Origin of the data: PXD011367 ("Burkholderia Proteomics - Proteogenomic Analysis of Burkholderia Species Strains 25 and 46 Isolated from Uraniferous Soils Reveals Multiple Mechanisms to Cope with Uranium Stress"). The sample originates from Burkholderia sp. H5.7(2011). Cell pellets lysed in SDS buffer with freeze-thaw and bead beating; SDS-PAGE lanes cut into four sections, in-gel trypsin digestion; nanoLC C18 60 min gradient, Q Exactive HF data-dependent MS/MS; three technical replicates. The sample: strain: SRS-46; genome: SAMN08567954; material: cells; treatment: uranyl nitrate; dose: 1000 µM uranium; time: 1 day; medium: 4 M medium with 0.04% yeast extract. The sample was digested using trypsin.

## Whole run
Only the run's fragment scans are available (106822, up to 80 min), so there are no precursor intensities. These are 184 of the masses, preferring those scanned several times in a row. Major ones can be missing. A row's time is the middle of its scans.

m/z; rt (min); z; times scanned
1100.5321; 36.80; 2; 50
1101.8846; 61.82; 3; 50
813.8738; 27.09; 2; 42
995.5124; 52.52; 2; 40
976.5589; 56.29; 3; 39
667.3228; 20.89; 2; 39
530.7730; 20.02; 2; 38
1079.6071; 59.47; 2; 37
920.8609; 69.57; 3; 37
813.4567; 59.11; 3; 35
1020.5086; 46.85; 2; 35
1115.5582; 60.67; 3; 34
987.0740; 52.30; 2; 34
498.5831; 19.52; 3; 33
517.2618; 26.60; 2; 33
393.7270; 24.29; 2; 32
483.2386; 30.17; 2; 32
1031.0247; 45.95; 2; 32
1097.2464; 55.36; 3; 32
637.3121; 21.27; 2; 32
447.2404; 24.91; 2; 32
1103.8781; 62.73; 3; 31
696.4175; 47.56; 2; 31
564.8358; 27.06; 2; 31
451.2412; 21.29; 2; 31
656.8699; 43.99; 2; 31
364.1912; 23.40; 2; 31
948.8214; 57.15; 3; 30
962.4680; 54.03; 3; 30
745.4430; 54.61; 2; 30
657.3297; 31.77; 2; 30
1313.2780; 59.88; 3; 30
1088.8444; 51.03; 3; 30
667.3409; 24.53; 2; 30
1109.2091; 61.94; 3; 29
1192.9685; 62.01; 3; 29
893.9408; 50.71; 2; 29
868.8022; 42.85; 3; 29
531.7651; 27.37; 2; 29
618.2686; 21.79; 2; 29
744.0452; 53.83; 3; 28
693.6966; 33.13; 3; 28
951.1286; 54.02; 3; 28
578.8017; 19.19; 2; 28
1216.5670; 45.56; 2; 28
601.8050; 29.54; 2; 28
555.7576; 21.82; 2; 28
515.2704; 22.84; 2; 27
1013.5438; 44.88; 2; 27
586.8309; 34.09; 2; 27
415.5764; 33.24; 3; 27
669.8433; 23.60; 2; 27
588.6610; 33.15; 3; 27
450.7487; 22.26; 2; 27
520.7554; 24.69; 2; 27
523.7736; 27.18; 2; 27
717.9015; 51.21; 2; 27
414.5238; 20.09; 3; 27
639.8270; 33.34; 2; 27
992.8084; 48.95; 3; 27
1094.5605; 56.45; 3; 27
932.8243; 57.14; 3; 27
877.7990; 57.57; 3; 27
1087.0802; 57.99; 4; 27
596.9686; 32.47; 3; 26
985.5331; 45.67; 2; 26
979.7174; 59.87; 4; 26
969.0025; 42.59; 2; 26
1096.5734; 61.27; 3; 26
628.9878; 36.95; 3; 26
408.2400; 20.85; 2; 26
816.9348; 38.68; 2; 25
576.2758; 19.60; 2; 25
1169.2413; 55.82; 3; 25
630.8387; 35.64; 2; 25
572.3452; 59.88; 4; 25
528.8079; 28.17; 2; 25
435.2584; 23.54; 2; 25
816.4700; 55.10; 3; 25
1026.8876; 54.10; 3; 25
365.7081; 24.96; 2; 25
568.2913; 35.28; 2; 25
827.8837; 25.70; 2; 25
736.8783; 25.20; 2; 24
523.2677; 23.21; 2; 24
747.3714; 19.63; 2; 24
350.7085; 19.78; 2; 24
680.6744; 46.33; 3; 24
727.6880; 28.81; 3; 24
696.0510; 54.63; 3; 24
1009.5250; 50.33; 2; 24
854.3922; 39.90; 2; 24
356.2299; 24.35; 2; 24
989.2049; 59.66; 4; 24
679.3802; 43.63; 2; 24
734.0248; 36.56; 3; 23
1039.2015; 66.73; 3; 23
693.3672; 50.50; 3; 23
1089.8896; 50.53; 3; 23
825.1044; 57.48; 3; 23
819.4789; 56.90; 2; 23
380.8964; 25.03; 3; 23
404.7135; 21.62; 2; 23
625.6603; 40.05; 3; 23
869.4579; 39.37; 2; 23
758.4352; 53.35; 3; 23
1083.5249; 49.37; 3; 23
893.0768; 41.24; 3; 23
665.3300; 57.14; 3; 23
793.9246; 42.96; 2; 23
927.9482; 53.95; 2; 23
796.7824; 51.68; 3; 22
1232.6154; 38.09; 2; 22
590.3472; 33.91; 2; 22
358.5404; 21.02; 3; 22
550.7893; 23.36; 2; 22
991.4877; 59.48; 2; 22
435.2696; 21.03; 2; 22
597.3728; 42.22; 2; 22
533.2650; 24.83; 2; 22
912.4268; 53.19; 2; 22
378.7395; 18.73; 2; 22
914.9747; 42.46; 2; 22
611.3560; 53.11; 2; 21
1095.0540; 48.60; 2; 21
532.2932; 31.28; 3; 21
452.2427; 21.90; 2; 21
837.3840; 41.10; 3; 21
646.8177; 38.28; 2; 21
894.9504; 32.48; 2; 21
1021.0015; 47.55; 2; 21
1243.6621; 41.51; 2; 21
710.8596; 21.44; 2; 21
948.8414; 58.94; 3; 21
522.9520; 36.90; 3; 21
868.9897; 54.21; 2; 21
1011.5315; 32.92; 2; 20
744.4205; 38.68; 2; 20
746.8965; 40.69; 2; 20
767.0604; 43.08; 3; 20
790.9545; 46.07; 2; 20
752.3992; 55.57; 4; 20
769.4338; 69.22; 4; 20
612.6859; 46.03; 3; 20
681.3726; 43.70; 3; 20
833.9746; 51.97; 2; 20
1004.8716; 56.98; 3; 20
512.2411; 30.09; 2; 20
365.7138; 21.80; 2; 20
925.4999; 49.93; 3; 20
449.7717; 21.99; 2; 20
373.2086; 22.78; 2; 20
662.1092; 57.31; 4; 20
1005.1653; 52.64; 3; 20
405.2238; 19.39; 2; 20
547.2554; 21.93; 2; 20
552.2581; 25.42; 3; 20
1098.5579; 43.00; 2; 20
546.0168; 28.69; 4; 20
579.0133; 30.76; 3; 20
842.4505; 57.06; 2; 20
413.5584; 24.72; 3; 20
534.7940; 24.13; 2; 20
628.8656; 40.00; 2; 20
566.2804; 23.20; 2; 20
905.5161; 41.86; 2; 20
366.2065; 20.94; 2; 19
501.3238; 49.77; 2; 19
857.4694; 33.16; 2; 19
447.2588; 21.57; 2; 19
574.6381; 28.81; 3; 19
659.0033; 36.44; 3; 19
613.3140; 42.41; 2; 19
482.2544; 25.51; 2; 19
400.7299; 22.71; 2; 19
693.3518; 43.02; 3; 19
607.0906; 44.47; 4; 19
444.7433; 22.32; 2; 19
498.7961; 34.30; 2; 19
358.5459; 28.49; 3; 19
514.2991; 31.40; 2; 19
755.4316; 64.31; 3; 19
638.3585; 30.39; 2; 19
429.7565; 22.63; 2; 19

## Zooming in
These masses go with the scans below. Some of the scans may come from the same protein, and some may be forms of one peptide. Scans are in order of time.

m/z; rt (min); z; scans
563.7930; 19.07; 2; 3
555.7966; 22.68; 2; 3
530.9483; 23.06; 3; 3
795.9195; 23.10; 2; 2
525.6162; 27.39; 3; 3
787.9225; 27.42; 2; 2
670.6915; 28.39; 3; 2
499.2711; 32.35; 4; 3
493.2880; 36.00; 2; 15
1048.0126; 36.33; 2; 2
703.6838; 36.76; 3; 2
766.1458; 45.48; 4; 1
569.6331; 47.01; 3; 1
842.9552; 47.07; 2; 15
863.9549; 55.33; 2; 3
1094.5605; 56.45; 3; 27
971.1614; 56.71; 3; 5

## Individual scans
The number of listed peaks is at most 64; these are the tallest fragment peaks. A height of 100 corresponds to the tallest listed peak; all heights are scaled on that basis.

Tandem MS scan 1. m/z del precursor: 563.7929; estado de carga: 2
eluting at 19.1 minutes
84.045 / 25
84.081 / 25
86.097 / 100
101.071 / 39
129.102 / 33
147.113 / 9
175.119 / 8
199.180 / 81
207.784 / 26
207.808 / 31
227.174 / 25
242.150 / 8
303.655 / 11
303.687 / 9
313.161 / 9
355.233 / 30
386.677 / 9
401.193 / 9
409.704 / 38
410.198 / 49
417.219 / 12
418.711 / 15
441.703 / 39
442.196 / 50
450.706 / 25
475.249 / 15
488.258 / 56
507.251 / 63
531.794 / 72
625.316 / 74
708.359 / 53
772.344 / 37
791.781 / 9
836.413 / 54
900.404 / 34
Plausible peptides:
#1 ILQM[+15.9949]HANQR (prob. 99%)
Protein: Elongation factor G (fusA, A0A0J5VT33, Burkholderia cepacia)
Interpreted peaks: 86.10 -> immonium L/I, 199.18 -> a2, 625.32 -> y5, 531.79 -> parent-CH4SO^2+, 507.25 -> y8^2+, 488.26 -> y4, 836.41 -> y7-CH4SO, 442.20 -> y7-NH3^2+, 101.07 -> immonium Q, 772.34 -> y6, 900.40 -> y7, 355.23 -> b3, 450.71 -> y7^2+, 84.05 -> immonium Q-NH3, 227.17 -> b2, 475.25 -> y8-CH4SO^2+, 418.71 -> y7-CH4SO^2+, 417.22 -> y3, 313.16 -> y5^2+, 386.68 -> y6^2+, 242.15 -> internal-LQ, 175.12 -> y1

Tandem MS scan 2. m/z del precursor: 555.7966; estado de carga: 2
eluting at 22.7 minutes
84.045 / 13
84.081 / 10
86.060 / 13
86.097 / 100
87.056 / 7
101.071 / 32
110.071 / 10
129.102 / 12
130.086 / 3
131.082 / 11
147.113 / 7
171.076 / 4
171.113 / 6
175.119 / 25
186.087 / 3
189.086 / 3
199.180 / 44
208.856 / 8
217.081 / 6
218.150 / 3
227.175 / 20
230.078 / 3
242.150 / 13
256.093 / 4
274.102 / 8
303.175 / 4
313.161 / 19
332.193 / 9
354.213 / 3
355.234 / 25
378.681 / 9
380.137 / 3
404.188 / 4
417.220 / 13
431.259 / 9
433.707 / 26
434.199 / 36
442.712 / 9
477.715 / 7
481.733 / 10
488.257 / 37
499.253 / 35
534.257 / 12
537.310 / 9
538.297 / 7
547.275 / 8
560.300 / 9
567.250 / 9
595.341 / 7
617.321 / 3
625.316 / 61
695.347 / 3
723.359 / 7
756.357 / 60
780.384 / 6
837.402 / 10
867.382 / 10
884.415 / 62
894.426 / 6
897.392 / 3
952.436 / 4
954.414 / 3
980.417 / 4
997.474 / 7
Compared with scan 1, this peptide measures about 15.99 Da lighter. Recurring here: scan 1's b2, b3, y1, y3, y4, y5 and y5^2+. Moved by the same mass, divided by the ion's charge: that scan's y6 to 756.36, y6^2+ to 378.68, y7 to 884.42, y7^2+ to 442.71, y8^2+ to 499.25.
Plausible peptides:
#1 ILQMHANQR (prob. 99%)
Protein: Elongation factor G (fusA, A0A0J5VT33, Burkholderia cepacia)
Interpreted peaks: 86.10 -> immonium L/I, 884.42 -> y7, 625.32 -> y5, 756.36 -> y6, 199.18 -> a2, 488.26 -> y4, 434.20 -> y7-NH3^2+, 499.25 -> y8^2+, 101.07 -> immonium Q, 175.12 -> y1, 355.23 -> b3, 227.18 -> b2, 313.16 -> y5^2+, 417.22 -> y3, 242.15 -> internal-LQ, 84.05 -> immonium Q-NH3, 867.38 -> y7-NH3, 110.07 -> immonium H, 442.71 -> y7^2+, 378.68 -> y6^2+, 87.06 -> immonium N, 303.18 -> y2, 186.09 -> internal-AN

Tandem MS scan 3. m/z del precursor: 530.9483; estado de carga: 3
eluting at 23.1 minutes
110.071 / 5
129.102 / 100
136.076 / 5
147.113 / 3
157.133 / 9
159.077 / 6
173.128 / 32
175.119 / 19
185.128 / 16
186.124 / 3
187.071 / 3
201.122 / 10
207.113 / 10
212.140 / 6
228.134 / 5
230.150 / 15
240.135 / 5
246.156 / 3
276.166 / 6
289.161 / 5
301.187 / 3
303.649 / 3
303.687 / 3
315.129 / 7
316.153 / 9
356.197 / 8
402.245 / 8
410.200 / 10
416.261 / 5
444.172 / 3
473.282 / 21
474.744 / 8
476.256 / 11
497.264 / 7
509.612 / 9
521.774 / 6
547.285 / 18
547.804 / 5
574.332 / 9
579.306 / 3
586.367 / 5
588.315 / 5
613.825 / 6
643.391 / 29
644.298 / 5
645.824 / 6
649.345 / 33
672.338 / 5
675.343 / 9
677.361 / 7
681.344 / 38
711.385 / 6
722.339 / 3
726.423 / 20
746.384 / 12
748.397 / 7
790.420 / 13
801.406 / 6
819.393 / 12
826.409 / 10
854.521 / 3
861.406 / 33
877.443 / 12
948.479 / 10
Plausible peptides:
#1 TKADQEKM[+15.9949]GLALNR (prob. 99%)
Protein: Elongation factor G (fusA, A0A0J5VT33, Burkholderia cepacia)
Interpreted peaks: 681.34 -> y12^2+, 649.35 -> y12-CH4SO^2+, 643.39 -> y6, 473.28 -> y4, 726.42 -> y7-CH4SO, 175.12 -> y1, 230.15 -> b2, 790.42 -> y7, 509.61 -> parent-CH4SO^3+, 402.25 -> y3, 497.26 -> y13^3+, 315.13 -> internal-ADQ, 212.14 -> b2-H2O, 613.83 -> y11-CH4SO^2+, 801.41 -> b7, 645.82 -> y11^2+, 588.32 -> y10^2+, 289.16 -> y2, 672.34 -> y12-H2O^2+, 586.37 -> y5, 444.17 -> internal-ADQE, 854.52 -> y8-CH4SO, 579.31 -> y10-H2O^2+, 301.19 -> b3
Likely co-fragmented peptide: IAEAMDKVGK, 2+, precursor 531.29. Ions: 147.11 -> y1, 185.13 -> b2, 677.36 -> y6, 748.40 -> y7, 877.44 -> y8, 948.48 -> y9

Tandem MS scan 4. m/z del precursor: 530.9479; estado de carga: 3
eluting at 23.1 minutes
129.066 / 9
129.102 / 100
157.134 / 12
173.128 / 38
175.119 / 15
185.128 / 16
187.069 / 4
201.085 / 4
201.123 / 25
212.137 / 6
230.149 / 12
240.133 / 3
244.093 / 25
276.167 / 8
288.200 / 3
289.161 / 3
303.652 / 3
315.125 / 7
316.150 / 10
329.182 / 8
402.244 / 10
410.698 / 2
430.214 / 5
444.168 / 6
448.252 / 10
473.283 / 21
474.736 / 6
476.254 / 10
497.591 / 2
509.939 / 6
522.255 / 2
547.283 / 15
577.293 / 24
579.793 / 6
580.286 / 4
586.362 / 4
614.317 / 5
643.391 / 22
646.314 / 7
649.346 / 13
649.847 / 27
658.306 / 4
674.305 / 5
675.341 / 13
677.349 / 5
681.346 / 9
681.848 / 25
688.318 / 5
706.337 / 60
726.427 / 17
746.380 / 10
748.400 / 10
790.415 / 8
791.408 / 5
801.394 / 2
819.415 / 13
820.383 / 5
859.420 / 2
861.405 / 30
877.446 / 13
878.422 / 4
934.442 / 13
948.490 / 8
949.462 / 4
The same precursor as scan 3 and at about the same time. Recurring here: scan 3's y1, y2, y3, y4, y5, y6, y7 and y12^2+.
Plausible peptides:
#1 TKADQEKM[+15.9949]GLALNR (prob. 99%)
Protein: Elongation factor G (fusA, A0A0J5VT33, Burkholderia cepacia)
Interpreted peaks: 643.39 -> y6, 473.28 -> y4, 726.43 -> y7-CH4SO, 175.12 -> y1, 649.35 -> y12-CH4SO^2+, 230.15 -> b2, 402.24 -> y3, 681.35 -> y12^2+, 790.42 -> y7, 212.14 -> b2-H2O, 579.79 -> y10-NH3^2+, 586.36 -> y5, 289.16 -> y2
Likely co-fragmented peptide: GADIEETATR, 2+, precursor 531.76. Ions: 129.07 -> b2, 244.09 -> b3, 276.17 -> y2, 448.25 -> y4, 577.29 -> y5, 706.34 -> y6, 819.42 -> y7, 934.44 -> y8

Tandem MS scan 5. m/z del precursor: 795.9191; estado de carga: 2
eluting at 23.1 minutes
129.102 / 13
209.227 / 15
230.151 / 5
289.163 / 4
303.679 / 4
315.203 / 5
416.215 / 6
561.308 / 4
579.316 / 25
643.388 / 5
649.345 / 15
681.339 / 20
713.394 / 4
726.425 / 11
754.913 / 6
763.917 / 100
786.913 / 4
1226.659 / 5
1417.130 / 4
The same neutral mass as scan 3, at another charge and at about the same time. Recurring here: that scan's b2, y2, y6 and y12^2+.
Plausible peptides:
#1 TKADQEKM[+15.9949]GLALNR (prob. 90%)
Protein: Elongation factor G (fusA, A0A0J5VT33, Burkholderia cepacia)
Interpreted peaks: 763.92 -> parent-CH4SO^2+, 579.32 -> y10-H2O^2+, 681.34 -> y12^2+, 649.35 -> y12-CH4SO^2+, 726.43 -> y7-CH4SO, 416.22 -> b4, 643.39 -> y6, 230.15 -> b2, 786.91 -> parent-H2O^2+, 289.16 -> y2

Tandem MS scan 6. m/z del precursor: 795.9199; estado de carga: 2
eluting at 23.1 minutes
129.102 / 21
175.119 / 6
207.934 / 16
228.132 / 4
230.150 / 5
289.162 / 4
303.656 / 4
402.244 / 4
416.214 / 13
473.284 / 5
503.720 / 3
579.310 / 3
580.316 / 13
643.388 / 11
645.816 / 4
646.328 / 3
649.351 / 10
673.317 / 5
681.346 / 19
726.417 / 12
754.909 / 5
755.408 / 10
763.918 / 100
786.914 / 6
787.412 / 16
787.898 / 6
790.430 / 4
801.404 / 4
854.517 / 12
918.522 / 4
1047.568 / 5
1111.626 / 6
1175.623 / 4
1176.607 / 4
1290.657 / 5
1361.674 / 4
The same precursor as scan 5 and at about the same time. The peaks in common include that scan's b2, b4, y2, y6 and y12^2+.
Plausible peptides:
#1 TKADQEKM[+15.9949]GLALNR (prob. 99%)
Protein: Elongation factor G (fusA, A0A0J5VT33, Burkholderia cepacia)
Interpreted peaks: 763.92 -> parent-CH4SO^2+, 681.35 -> y12^2+, 787.41 -> parent-NH3^2+, 416.21 -> b4, 854.52 -> y8-CH4SO, 643.39 -> y6, 649.35 -> y12-CH4SO^2+, 786.91 -> parent-H2O^2+, 175.12 -> y1, 1111.63 -> y10-CH4SO, 230.15 -> b2, 673.32 -> b6, 1290.66 -> y11, 473.28 -> y4, 1047.57 -> y9, 1361.67 -> y12, 918.52 -> y8, 1175.62 -> y10, 790.43 -> y7, 289.16 -> y2, 402.24 -> y3, 801.40 -> b7, 579.31 -> y10-H2O^2+

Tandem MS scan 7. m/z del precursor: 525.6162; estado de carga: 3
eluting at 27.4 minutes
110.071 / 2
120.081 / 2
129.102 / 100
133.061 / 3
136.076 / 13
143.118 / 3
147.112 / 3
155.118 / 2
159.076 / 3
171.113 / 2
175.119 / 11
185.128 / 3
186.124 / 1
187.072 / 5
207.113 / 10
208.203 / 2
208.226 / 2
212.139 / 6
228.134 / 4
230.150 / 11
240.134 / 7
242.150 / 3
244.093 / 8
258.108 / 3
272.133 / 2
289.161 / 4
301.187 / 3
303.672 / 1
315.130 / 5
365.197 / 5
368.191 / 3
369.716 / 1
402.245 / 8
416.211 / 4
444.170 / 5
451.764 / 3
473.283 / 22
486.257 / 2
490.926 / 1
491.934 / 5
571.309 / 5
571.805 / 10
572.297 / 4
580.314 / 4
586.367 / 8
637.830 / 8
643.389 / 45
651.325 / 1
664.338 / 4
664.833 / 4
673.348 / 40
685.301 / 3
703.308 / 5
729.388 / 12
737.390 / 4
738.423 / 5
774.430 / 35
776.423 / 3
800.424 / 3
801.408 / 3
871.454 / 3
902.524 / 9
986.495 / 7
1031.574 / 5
Against scan 4, the neutral mass is about 16.00 Da lighter. Recurring here: that scan's b2, y1, y2, y3, y4, y5 and y6. Moved by the same mass, divided by the ion's charge: scan 4's y7 to 774.43, y12^2+ to 673.35.
Plausible peptides:
#1 TKADQEKMGLALNR (prob. 99%)
Protein: Elongation factor G (fusA, A0A0J5VT33, Burkholderia cepacia)
Interpreted peaks: 643.39 -> y6, 673.35 -> y12^2+, 774.43 -> y7, 473.28 -> y4, 175.12 -> y1, 230.15 -> b2, 571.81 -> y10-NH3^2+, 902.52 -> y8, 637.83 -> y11^2+, 402.25 -> y3, 586.37 -> y5, 244.09 -> internal-DQ, 212.14 -> b2-H2O, 444.17 -> internal-ADQE, 187.07 -> internal-AD, 491.93 -> y13^3+, 315.13 -> internal-ADQ, 1031.57 -> y9, 571.31 -> y10-H2O^2+, 580.31 -> y10^2+, 737.39 -> y13^2+, 289.16 -> y2, 228.13 -> internal-LN, 416.21 -> b4, 664.83 -> y12-NH3^2+, 664.34 -> y12-H2O^2+, 301.19 -> b3, 143.12 -> internal-GL-CO, 801.41 -> b7, 258.11 -> internal-QE, 185.13 -> internal-LA, 242.15 -> internal-GLA, 451.76 -> y8^2+, 159.08 -> internal-AD-CO, 272.13 -> y2-NH3, 171.11 -> internal-GL

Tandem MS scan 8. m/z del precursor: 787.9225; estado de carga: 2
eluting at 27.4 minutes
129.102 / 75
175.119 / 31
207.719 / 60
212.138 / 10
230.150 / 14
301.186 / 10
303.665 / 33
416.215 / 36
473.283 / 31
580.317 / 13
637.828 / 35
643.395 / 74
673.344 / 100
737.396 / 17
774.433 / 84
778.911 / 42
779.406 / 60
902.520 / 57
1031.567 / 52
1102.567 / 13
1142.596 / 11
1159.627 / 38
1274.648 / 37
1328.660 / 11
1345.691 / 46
Same neutral mass as scan 7, at another charge and at about the same time. Recurring here: that scan's y6, y7, y8, y9, y10^2+, y11^2+, y12^2+ and y13^2+.
Plausible peptides:
#1 TKADQEKMGLALNR (prob. 99%)
Protein: Elongation factor G (fusA, A0A0J5VT33, Burkholderia cepacia)
Interpreted peaks: 673.34 -> y12^2+, 774.43 -> y7, 643.40 -> y6, 779.41 -> parent-NH3^2+, 902.52 -> y8, 1031.57 -> y9, 1345.69 -> y12, 778.91 -> parent-H2O^2+, 1159.63 -> y10, 1274.65 -> y11, 416.22 -> b4, 637.83 -> y11^2+, 175.12 -> y1, 473.28 -> y4, 737.40 -> y13^2+, 230.15 -> b2, 1102.57 -> b10, 580.32 -> y10^2+, 1142.60 -> y10-NH3, 1328.66 -> y12-NH3, 301.19 -> b3, 212.14 -> b2-H2O

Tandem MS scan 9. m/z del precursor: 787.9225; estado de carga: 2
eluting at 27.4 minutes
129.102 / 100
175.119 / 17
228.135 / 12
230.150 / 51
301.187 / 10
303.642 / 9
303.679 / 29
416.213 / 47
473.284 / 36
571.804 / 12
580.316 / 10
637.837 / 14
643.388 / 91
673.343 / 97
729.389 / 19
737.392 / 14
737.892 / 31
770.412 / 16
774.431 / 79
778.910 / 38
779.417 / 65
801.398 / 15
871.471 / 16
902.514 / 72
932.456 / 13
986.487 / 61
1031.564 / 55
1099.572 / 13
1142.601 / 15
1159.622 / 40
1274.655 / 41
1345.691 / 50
Same precursor as scan 8 and at about the same time. Recurring here: scan 8's y9, y10, y10^2+, y11, y11^2+, y12, y12^2+ and y13^2+.
Plausible peptides:
#1 TKADQEKMGLALNR (prob. 99%)
Protein: Elongation factor G (fusA, A0A0J5VT33, Burkholderia cepacia)
Interpreted peaks: 673.34 -> y12^2+, 643.39 -> y6, 774.43 -> y7, 902.51 -> y8, 779.42 -> parent-NH3^2+, 1031.56 -> y9, 230.15 -> b2, 1345.69 -> y12, 416.21 -> b4, 1274.66 -> y11, 1159.62 -> y10, 778.91 -> parent-H2O^2+, 473.28 -> y4, 175.12 -> y1, 801.40 -> b7, 1142.60 -> y10-NH3, 737.39 -> y13^2+, 637.84 -> y11^2+, 932.46 -> b8, 571.80 -> y10-NH3^2+, 228.14 -> internal-LN, 580.32 -> y10^2+, 301.19 -> b3

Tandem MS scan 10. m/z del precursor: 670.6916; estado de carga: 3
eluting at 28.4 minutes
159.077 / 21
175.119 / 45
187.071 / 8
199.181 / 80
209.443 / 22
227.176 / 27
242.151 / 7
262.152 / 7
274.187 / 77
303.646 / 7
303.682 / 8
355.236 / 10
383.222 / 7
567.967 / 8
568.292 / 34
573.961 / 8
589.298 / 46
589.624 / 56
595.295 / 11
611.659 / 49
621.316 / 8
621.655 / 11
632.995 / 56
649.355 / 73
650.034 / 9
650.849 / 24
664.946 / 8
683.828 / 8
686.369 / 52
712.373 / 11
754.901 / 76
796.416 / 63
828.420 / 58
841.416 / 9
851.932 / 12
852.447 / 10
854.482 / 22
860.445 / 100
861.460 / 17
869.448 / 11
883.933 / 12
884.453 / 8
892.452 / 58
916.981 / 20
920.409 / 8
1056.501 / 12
Against scan 1, this peptide measures about 883.48 Da heavier. Shared peaks include scan 1's b2, b3 and y1. Shifted by that mass, divided by the ion's charge: that scan's y5^2+ to 754.90 (y12^2+ here), y6^2+ to 828.42 (y13^2+ here), y7^2+ to 892.45 (y14^2+ here).
Plausible peptides:
#1 ILQM[+15.9949]HANQREEIKEVR (prob. 99%)
Protein: Elongation factor G (fusA, A0A0J5VT33, Burkholderia cepacia)
Interpreted peaks: 860.45 -> y14-CH4SO^2+, 199.18 -> a2, 274.19 -> y2, 754.90 -> y12^2+, 649.36 -> parent-CH4SO^3+, 796.42 -> y13-CH4SO^2+, 892.45 -> y14^2+, 828.42 -> y13^2+, 633.00 -> y15^3+, 686.37 -> y11^2+, 175.12 -> y1, 227.18 -> b2, 650.85 -> y10^2+, 883.93 -> y14-NH3^2+, 355.24 -> b3, 621.32 -> b5-H2O, 683.83 -> b11^2+, 242.15 -> internal-LQ

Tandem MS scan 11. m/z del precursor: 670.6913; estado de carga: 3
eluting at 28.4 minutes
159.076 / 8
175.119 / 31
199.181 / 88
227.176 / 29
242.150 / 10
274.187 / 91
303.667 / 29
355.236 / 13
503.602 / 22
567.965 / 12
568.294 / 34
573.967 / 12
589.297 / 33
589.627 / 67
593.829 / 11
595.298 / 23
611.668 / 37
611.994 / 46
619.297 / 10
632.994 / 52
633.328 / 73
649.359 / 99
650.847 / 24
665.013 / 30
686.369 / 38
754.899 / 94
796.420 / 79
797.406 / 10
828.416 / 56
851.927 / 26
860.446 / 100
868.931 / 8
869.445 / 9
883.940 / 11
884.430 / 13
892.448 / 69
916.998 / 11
Same precursor as scan 10 and at about the same time. Shared peaks include that scan's y1, y2, y10^2+, y11^2+, y12^2+, y13^2+, y14^2+ and y15^3+.
Plausible peptides:
#1 ILQM[+15.9949]HANQREEIKEVR (prob. 99%)
Protein: Elongation factor G (fusA, A0A0J5VT33, Burkholderia cepacia)
Interpreted peaks: 860.45 -> y14-CH4SO^2+, 649.36 -> parent-CH4SO^3+, 754.90 -> y12^2+, 274.19 -> y2, 199.18 -> a2, 796.42 -> y13-CH4SO^2+, 633.33 -> y15^3+ 13C, 892.45 -> y14^2+, 828.42 -> y13^2+, 632.99 -> y15^3+, 686.37 -> y11^2+, 175.12 -> y1, 665.01 -> parent-NH3^3+, 227.18 -> b2, 650.85 -> y10^2+, 595.30 -> y14^3+, 355.24 -> b3, 593.83 -> y9^2+, 883.94 -> y14-NH3^2+, 242.15 -> internal-LQ, 868.93 -> b14^2+

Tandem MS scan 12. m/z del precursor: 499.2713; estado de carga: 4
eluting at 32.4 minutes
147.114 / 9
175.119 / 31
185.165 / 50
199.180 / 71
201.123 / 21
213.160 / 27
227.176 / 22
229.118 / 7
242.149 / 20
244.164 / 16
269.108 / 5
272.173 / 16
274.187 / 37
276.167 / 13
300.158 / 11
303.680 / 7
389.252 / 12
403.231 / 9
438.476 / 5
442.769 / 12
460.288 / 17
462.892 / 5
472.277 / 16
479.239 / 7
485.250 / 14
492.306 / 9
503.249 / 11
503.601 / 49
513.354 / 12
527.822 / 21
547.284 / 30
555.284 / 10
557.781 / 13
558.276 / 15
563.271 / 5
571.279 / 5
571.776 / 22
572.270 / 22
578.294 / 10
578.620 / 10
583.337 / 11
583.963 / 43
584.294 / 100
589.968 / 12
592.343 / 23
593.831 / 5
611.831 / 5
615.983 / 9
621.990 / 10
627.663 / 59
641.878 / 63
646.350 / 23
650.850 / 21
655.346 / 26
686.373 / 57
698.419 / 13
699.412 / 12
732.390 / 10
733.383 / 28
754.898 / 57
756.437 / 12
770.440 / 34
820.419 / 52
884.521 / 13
Compared with scan 11, the neutral mass is about 16.00 Da lighter. Recurring here: that scan's b2, y1, y2, y9^2+, y10^2+, y11^2+ and y12^2+. Shifted by that mass, divided by the ion's charge: that scan's y13^2+ to 820.42, y14^3+ to 589.97, y15^3+ to 627.66.
Plausible peptides:
#1 ILQMHANQREEIKEVR (prob. 99%)
Protein: Elongation factor G (fusA, A0A0J5VT33, Burkholderia cepacia)
Interpreted peaks: 199.18 -> a2, 627.66 -> y15^3+, 754.90 -> y12^2+, 686.37 -> y11^2+, 820.42 -> y13^2+, 503.60 -> y12^3+, 274.19 -> y2, 175.12 -> y1, 547.28 -> y13^3+, 227.18 -> b2, 650.85 -> y10^2+, 589.97 -> y14^3+, 403.23 -> y3, 593.83 -> y9^2+

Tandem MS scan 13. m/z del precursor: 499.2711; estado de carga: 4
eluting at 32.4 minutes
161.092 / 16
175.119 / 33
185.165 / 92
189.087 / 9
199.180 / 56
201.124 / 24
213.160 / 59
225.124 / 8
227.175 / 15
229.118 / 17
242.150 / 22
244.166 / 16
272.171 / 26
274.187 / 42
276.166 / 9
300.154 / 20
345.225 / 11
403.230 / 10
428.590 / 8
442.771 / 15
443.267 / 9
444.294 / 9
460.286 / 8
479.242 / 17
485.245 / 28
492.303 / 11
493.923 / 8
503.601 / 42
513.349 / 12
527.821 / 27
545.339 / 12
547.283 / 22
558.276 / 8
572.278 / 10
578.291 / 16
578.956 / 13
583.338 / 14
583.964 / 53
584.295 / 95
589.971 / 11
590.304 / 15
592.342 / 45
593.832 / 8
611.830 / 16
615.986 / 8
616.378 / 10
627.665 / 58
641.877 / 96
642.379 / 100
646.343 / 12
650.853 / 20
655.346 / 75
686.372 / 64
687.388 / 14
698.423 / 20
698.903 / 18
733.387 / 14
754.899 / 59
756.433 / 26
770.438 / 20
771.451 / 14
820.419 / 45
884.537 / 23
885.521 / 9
Same precursor as scan 12 and at about the same time. Recurring here: that scan's y10^2+, y11^2+, y12^2+, y12^3+, y13^2+, y13^3+, y14^3+ and y15^3+.
Plausible peptides:
#1 ILQMHANQREEIKEVR (prob. 99%)
Protein: Elongation factor G (fusA, A0A0J5VT33, Burkholderia cepacia)
Interpreted peaks: 686.37 -> y11^2+, 754.90 -> y12^2+, 627.67 -> y15^3+, 199.18 -> a2, 820.42 -> y13^2+, 274.19 -> y2, 503.60 -> y12^3+, 175.12 -> y1, 756.43 -> y6-NH3, 547.28 -> y13^3+, 650.85 -> y10^2+, 227.18 -> b2, 590.30 -> y14^3+ 13C, 589.97 -> y14^3+, 403.23 -> y3, 593.83 -> y9^2+

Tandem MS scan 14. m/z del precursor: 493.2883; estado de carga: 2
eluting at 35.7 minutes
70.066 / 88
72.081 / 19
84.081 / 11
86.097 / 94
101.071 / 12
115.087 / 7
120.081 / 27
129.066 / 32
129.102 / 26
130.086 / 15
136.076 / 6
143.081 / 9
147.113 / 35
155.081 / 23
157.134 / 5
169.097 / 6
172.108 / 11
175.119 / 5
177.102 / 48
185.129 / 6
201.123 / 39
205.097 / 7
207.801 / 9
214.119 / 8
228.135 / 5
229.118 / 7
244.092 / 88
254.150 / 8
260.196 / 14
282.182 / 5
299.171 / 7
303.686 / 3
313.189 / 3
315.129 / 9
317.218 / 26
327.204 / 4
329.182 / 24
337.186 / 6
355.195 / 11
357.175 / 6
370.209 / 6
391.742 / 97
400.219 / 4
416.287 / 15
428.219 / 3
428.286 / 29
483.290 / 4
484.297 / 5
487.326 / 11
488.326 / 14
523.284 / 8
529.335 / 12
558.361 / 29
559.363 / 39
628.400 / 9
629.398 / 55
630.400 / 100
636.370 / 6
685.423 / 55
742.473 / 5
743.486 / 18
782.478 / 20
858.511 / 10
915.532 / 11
Plausible peptides:
#1 AGDIAAAVGLK (prob. 99%)
Protein: Elongation factor G (fusA, A0A0J5VT33, Burkholderia cepacia)
Interpreted peaks: 86.10 -> immonium L/I, 244.09 -> b3, 629.40 -> y7, 147.11 -> y1, 129.07 -> b2, 558.36 -> y6, 317.22 -> y3, 129.10 -> y1-H2O, 329.18 -> a4, 72.08 -> immonium V, 416.29 -> y4, 130.09 -> y1-NH3, 260.20 -> y2, 101.07 -> a2, 84.08 -> immonium K-NH3, 487.33 -> y5, 214.12 -> internal-AAA, 299.17 -> internal-AAVG, 357.18 -> b4, 228.14 -> internal-AVG, 327.20 -> internal-IAAA, 313.19 -> internal-AAAV
Likely co-fragmented peptide: GFPGVTPALK, 2+, precursor 493.79. Ions: 205.10 -> b2, 428.29 -> y4, 529.34 -> y5, 628.40 -> y6, 685.42 -> y7, 782.48 -> y8

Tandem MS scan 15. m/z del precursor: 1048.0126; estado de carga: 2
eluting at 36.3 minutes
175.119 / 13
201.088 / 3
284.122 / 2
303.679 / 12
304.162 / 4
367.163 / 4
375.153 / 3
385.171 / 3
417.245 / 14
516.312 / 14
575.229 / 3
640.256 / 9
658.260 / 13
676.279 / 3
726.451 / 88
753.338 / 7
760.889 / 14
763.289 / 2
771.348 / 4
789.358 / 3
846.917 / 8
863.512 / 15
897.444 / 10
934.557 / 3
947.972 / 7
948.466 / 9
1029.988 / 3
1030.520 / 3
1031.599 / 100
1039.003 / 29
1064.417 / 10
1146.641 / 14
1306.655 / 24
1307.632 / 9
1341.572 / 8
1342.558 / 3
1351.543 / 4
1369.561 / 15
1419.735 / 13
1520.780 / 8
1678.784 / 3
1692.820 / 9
Plausible peptides:
#1 EATTGDTLC[+57.0215]DPAHPIVLER (prob. 99%)
Protein: Elongation factor G (fusA, A0A0J5VT33, Burkholderia cepacia)
Interpreted peaks: 1031.60 -> y9, 726.45 -> y6, 1039.00 -> parent-H2O^2+, 1306.66 -> y11, 1369.56 -> b13, 863.51 -> y7, 516.31 -> y4, 1146.64 -> y10, 417.25 -> y3, 760.89 -> y13^2+, 175.12 -> y1, 658.26 -> b7-H2O, 1419.74 -> y12, 1064.42 -> b10, 897.44 -> y16^2+, 948.47 -> y17^2+ 13C, 1692.82 -> y15, 1341.57 -> a13, 1520.78 -> y13, 846.92 -> y15^2+, 947.97 -> y17^2+, 304.16 -> y2, 771.35 -> b8-H2O, 1351.54 -> b13-H2O, 934.56 -> y8, 575.23 -> b6, 201.09 -> b2, 789.36 -> b8, 676.28 -> b7, 1678.78 -> b16, 375.15 -> internal-TTGD, 385.17 -> b4-H2O, 284.12 -> b3-H2O

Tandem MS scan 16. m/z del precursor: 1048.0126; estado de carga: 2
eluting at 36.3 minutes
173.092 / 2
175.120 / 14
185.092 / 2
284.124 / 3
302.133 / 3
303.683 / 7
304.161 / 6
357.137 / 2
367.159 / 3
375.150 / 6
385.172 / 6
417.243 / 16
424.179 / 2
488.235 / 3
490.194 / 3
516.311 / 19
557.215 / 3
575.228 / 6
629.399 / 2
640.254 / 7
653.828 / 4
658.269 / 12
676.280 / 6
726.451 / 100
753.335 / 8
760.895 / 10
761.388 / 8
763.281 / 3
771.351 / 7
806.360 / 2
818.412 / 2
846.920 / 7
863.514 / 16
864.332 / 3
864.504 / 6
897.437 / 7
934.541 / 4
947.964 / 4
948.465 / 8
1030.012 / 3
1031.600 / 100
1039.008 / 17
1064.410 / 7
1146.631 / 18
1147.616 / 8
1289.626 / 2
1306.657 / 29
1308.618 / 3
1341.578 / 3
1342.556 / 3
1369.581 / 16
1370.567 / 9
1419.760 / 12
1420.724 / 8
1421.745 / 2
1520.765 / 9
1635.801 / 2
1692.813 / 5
The same precursor as scan 15 and at about the same time. The peaks in common include scan 15's y11, y12, y13, y13^2+, y15, y15^2+, y16^2+ and y17^2+.
Plausible peptides:
#1 EATTGDTLC[+57.0215]DPAHPIVLER (prob. 99%)
Protein: Elongation factor G (fusA, A0A0J5VT33, Burkholderia cepacia)
Interpreted peaks: 1031.60 -> y9, 726.45 -> y6, 1306.66 -> y11, 516.31 -> y4, 1146.63 -> y10, 1039.01 -> parent-H2O^2+, 863.51 -> y7, 417.24 -> y3, 1369.58 -> b13, 175.12 -> y1, 1419.76 -> y12, 658.27 -> b7-H2O, 760.90 -> y13^2+, 1520.77 -> y13, 948.47 -> y17^2+ 13C, 1064.41 -> b10, 897.44 -> y16^2+, 846.92 -> y15^2+, 771.35 -> b8-H2O, 375.15 -> internal-TTGD, 385.17 -> b4-H2O, 304.16 -> y2, 676.28 -> b7, 575.23 -> b6, 1692.81 -> y15, 934.54 -> y8, 947.96 -> y17^2+, 653.83 -> y11^2+, 1341.58 -> a13, 284.12 -> b3-H2O, 302.13 -> b3, 557.22 -> b6-H2O, 490.19 -> internal-DTLC[+57.0215], 1635.80 -> y14, 818.41 -> y14^2+, 1289.63 -> y11-NH3, 629.40 -> y5, 173.09 -> a2

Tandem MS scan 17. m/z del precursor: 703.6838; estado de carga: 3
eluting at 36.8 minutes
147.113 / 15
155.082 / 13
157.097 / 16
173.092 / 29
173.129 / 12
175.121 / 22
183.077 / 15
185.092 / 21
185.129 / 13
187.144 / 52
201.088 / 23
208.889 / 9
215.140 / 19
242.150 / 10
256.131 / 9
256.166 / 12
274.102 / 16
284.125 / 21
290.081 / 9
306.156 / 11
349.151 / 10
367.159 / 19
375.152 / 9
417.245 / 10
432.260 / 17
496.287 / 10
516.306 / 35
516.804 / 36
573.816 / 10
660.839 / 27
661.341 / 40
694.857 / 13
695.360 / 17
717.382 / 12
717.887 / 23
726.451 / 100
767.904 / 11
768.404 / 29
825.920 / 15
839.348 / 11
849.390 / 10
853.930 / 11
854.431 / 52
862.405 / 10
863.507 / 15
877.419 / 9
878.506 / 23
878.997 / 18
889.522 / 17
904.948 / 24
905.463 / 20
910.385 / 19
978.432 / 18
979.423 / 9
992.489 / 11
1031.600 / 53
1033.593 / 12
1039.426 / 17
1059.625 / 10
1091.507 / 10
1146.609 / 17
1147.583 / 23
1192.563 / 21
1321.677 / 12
Against scan 15, this peptide measures about 14.02 Da heavier. Shared peaks include that scan's b2, y1, y3, y6, y7 and y9. Moved by the same mass, divided by the ion's charge: that scan's y13^2+ to 767.90, y15^2+ to 853.93.
Plausible peptides:
#1 EATTGDTLC[+71.0371]DPAHPIVLER (prob. 90%)
Protein: Elongation factor G (fusA, A0A0J5VT33, Burkholderia cepacia)
Interpreted peaks: 726.45 -> y6, 1031.60 -> y9, 661.34 -> y11^2+ 13C, 173.09 -> a2, 660.84 -> y11^2+, 201.09 -> b2, 175.12 -> y1, 284.13 -> b3-H2O, 432.26 -> y7^2+, 274.10 -> internal-TGD, 863.51 -> y7, 183.08 -> b2-H2O, 717.38 -> y12^2+, 306.16 -> internal-PAH, 853.93 -> y15^2+, 767.90 -> y13^2+, 573.82 -> y10^2+, 417.25 -> y3, 375.15 -> internal-TTGD

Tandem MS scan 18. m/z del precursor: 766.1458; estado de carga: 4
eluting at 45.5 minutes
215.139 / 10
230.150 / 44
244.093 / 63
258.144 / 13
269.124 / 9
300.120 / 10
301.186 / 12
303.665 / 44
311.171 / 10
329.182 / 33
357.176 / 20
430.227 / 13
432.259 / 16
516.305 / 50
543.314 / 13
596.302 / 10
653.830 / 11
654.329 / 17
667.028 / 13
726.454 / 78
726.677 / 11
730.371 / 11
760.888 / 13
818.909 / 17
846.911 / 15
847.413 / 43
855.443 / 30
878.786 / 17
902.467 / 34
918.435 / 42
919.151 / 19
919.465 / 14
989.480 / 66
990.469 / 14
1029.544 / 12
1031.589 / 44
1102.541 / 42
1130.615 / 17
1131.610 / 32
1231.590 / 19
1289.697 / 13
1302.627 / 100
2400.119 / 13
Against scan 15, the neutral mass is about 966.54 Da heavier. Recurring here: that scan's y4, y6, y9, y13^2+ and y15^2+.
Plausible peptides:
#1 AGDIAAAVGLKEATTGDTLC[+57.0215]DPAHPIVLER (prob. 90%)
Protein: Elongation factor G (fusA, A0A0J5VT33, Burkholderia cepacia)
Interpreted peaks: 726.45 -> y6, 244.09 -> b3, 516.31 -> y4, 1031.59 -> y9, 902.47 -> y26^3+, 329.18 -> a4, 357.18 -> b4, 654.33 -> y11^2+ 13C, 878.79 -> y25^3+, 432.26 -> y7^2+, 846.91 -> y15^2+, 430.23 -> internal-KEAT, 760.89 -> y13^2+, 653.83 -> y11^2+

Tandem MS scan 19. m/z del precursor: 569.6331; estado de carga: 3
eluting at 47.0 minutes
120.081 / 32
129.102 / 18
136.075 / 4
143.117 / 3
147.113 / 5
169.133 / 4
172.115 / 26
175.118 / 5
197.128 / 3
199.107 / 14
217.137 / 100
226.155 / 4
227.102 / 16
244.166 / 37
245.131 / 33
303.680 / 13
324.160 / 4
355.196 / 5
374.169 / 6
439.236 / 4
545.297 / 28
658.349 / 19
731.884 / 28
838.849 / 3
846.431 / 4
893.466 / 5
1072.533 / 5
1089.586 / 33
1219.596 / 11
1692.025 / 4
Plausible peptides:
#1 MIFPEPVISQAVEPK + a sodium ion in place of a proton (+21.982 Da) (site open) (prob. 40%)
Protein: Elongation factor G (fusA, A0A0J5VT33, Burkholderia cepacia), if the peptide is right
Interpreted peaks: 217.14 -> a2, 244.17 -> y2, 245.13 -> b2, 1089.59 -> y10, 120.08 -> immonium F, 731.88 -> y13^2+, 545.30 -> y10^2+, 658.35 -> y12^2+, 129.10 -> y1-H2O, 227.10 -> internal-PE, 199.11 -> internal-PE-CO, 374.17 -> internal-FPE, 147.11 -> y1, 893.47 -> y8, 439.24 -> y12^3+, 226.16 -> y2-H2O, 169.13 -> internal-PV-CO, 197.13 -> internal-PV

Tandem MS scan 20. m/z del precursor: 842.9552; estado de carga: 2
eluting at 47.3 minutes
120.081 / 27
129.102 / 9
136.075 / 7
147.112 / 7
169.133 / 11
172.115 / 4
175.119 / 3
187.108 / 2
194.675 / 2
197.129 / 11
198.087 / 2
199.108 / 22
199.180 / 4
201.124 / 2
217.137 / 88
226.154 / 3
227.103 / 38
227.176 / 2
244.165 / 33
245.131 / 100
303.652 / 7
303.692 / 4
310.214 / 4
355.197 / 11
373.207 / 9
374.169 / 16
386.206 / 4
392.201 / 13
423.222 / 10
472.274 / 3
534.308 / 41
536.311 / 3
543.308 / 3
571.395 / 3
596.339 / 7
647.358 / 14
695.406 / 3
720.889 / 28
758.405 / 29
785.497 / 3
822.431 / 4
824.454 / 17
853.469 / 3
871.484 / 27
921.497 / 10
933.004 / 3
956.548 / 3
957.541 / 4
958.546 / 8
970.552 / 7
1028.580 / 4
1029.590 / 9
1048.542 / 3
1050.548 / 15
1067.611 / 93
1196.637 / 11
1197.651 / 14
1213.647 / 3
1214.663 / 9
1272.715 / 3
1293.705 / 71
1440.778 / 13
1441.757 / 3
Plausible peptides:
#1 MIFPEPVISQAVEPK (prob. 99%)
Protein: Elongation factor G (fusA, A0A0J5VT33, Burkholderia cepacia)
Interpreted peaks: 245.13 -> b2, 1067.61 -> y10, 217.14 -> a2, 1293.71 -> y12, 534.31 -> y10^2+, 227.10 -> internal-PE, 244.17 -> y2, 758.41 -> y7, 720.89 -> y13^2+, 871.48 -> y8, 120.08 -> immonium F, 199.11 -> internal-PE-CO, 374.17 -> internal-FPE, 1197.65 -> y11 13C, 647.36 -> y12^2+, 1440.78 -> y13, 392.20 -> b3, 355.20 -> y3-H2O, 197.13 -> internal-PV, 1196.64 -> y11, 169.13 -> internal-PV-CO, 423.22 -> internal-PEPV, 129.10 -> y1-H2O, 373.21 -> y3, 970.55 -> y9, 147.11 -> y1, 596.34 -> internal-PVISQA, 386.21 -> internal-SQAV, 310.21 -> internal-PVI, 543.31 -> y5, 536.31 -> internal-PEPVI, 1213.65 -> b11, 853.47 -> y8-H2O, 472.27 -> y4, 226.15 -> y2-H2O, 1441.76 -> b13, 201.12 -> internal-IS

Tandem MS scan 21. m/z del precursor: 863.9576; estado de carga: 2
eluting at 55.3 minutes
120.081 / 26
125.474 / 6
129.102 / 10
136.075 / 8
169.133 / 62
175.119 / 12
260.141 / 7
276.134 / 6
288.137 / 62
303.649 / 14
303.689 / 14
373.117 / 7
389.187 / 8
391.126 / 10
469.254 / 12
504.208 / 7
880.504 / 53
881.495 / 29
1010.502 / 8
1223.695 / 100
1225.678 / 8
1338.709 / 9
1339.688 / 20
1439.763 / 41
Plausible peptides:
#1 [+43.0058]-IMTDPFVGQLIFFR (prob. 25%)
Protein: Elongation factor G (fusA, A0A0J5VT33, Burkholderia cepacia), if the peptide is right
Interpreted peaks: 1223.70 -> y10, 288.14 -> b2, 880.50 -> y7, 1439.76 -> y12, 120.08 -> immonium F, 175.12 -> y1, 469.25 -> y3, 129.10 -> a1, 1338.71 -> y11, 389.19 -> b3, 260.14 -> a2, 504.21 -> b4

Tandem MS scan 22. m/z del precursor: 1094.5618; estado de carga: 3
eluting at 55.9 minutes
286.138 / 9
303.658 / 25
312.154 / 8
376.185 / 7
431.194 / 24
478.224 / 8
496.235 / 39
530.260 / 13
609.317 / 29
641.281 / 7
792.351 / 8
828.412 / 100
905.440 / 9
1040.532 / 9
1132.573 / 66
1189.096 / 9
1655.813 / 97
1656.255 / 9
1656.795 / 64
Plausible peptides:
#1 MLDAVIDFLPSPVDIPPVTGELENGEKTER (prob. 60%)
Protein: Elongation factor G (fusA, A0A0J5VT33, Burkholderia cepacia), if the peptide is right
Interpreted peaks: 828.41 -> y15^2+, 1655.81 -> y15, 1132.57 -> y21^2+, 496.24 -> internal-PSPVD, 609.32 -> internal-PSPVDI, 431.19 -> b4, 530.26 -> b5, 286.14 -> internal-DAV, 1189.10 -> y22^2+, 1040.53 -> y19^2+, 905.44 -> b8, 312.15 -> internal-PVD, 376.19 -> internal-IDF

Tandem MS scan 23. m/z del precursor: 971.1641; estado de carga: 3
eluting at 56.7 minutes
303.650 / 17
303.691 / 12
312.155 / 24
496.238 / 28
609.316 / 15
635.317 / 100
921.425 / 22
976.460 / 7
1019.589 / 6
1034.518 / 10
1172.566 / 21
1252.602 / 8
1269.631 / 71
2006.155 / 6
Plausible peptides:
#1 M[+15.9949]LDAVIDFLPSPVDIPPVTGELENGEK (prob. 60%)
Protein: Elongation factor G (fusA, A0A0J5VT33, Burkholderia cepacia), if the peptide is right
Interpreted peaks: 635.32 -> y12^2+, 1269.63 -> y12, 496.24 -> internal-PSPVD, 312.16 -> b3-CH4SO, 921.43 -> b8, 1172.57 -> y11, 1034.52 -> b9, 1252.60 -> y12-NH3, 976.46 -> y9

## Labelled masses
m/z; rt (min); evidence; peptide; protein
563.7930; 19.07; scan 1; ILQM[+15.9949]HANQR; fusA
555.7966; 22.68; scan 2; ILQMHANQR; fusA
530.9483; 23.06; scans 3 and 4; TKADQEKM[+15.9949]GLALNR; fusA
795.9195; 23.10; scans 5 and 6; TKADQEKM[+15.9949]GLALNR; fusA
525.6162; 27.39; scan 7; TKADQEKMGLALNR; fusA
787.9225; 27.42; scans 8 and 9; TKADQEKMGLALNR; fusA
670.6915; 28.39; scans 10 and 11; ILQM[+15.9949]HANQREEIKEVR; fusA
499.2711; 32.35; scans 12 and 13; ILQMHANQREEIKEVR; fusA
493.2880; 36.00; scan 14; AGDIAAAVGLK; fusA
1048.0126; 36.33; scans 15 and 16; EATTGDTLC[+57.0215]DPAHPIVLER; fusA
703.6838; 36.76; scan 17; EATTGDTLC[+71.0371]DPAHPIVLER; fusA
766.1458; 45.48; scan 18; AGDIAAAVGLKEATTGDTLC[+57.0215]DPAHPIVLER; fusA
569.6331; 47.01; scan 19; MIFPEPVISQAVEPK with a sodium ion in place of a proton (+21.982 Da); the site is not settled (only a guess); fusA, if the peptide is right
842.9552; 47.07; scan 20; MIFPEPVISQAVEPK; fusA
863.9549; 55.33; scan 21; [+43.0058]-IMTDPFVGQLIFFR (only a guess); fusA, if the peptide is right
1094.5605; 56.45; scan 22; MLDAVIDFLPSPVDIPPVTGELENGEKTER (uncertain); fusA, if the peptide is right
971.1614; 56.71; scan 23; M[+15.9949]LDAVIDFLPSPVDIPPVTGELENGEK (uncertain); fusA, if the peptide is right

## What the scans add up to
- Scans 1, 2, 3, 4, 5, 6, 7, 8, 9, 10, 11, 12, 13, 14, 15, 16, 17, 18 and 20: 7 peptides of Elongation factor G (fusA, A0A0J5VT33, Burkholderia cepacia). These scans cover residues 361-435 of its 700 residues. Scans 19, 21, 22 and 23 may belong here too.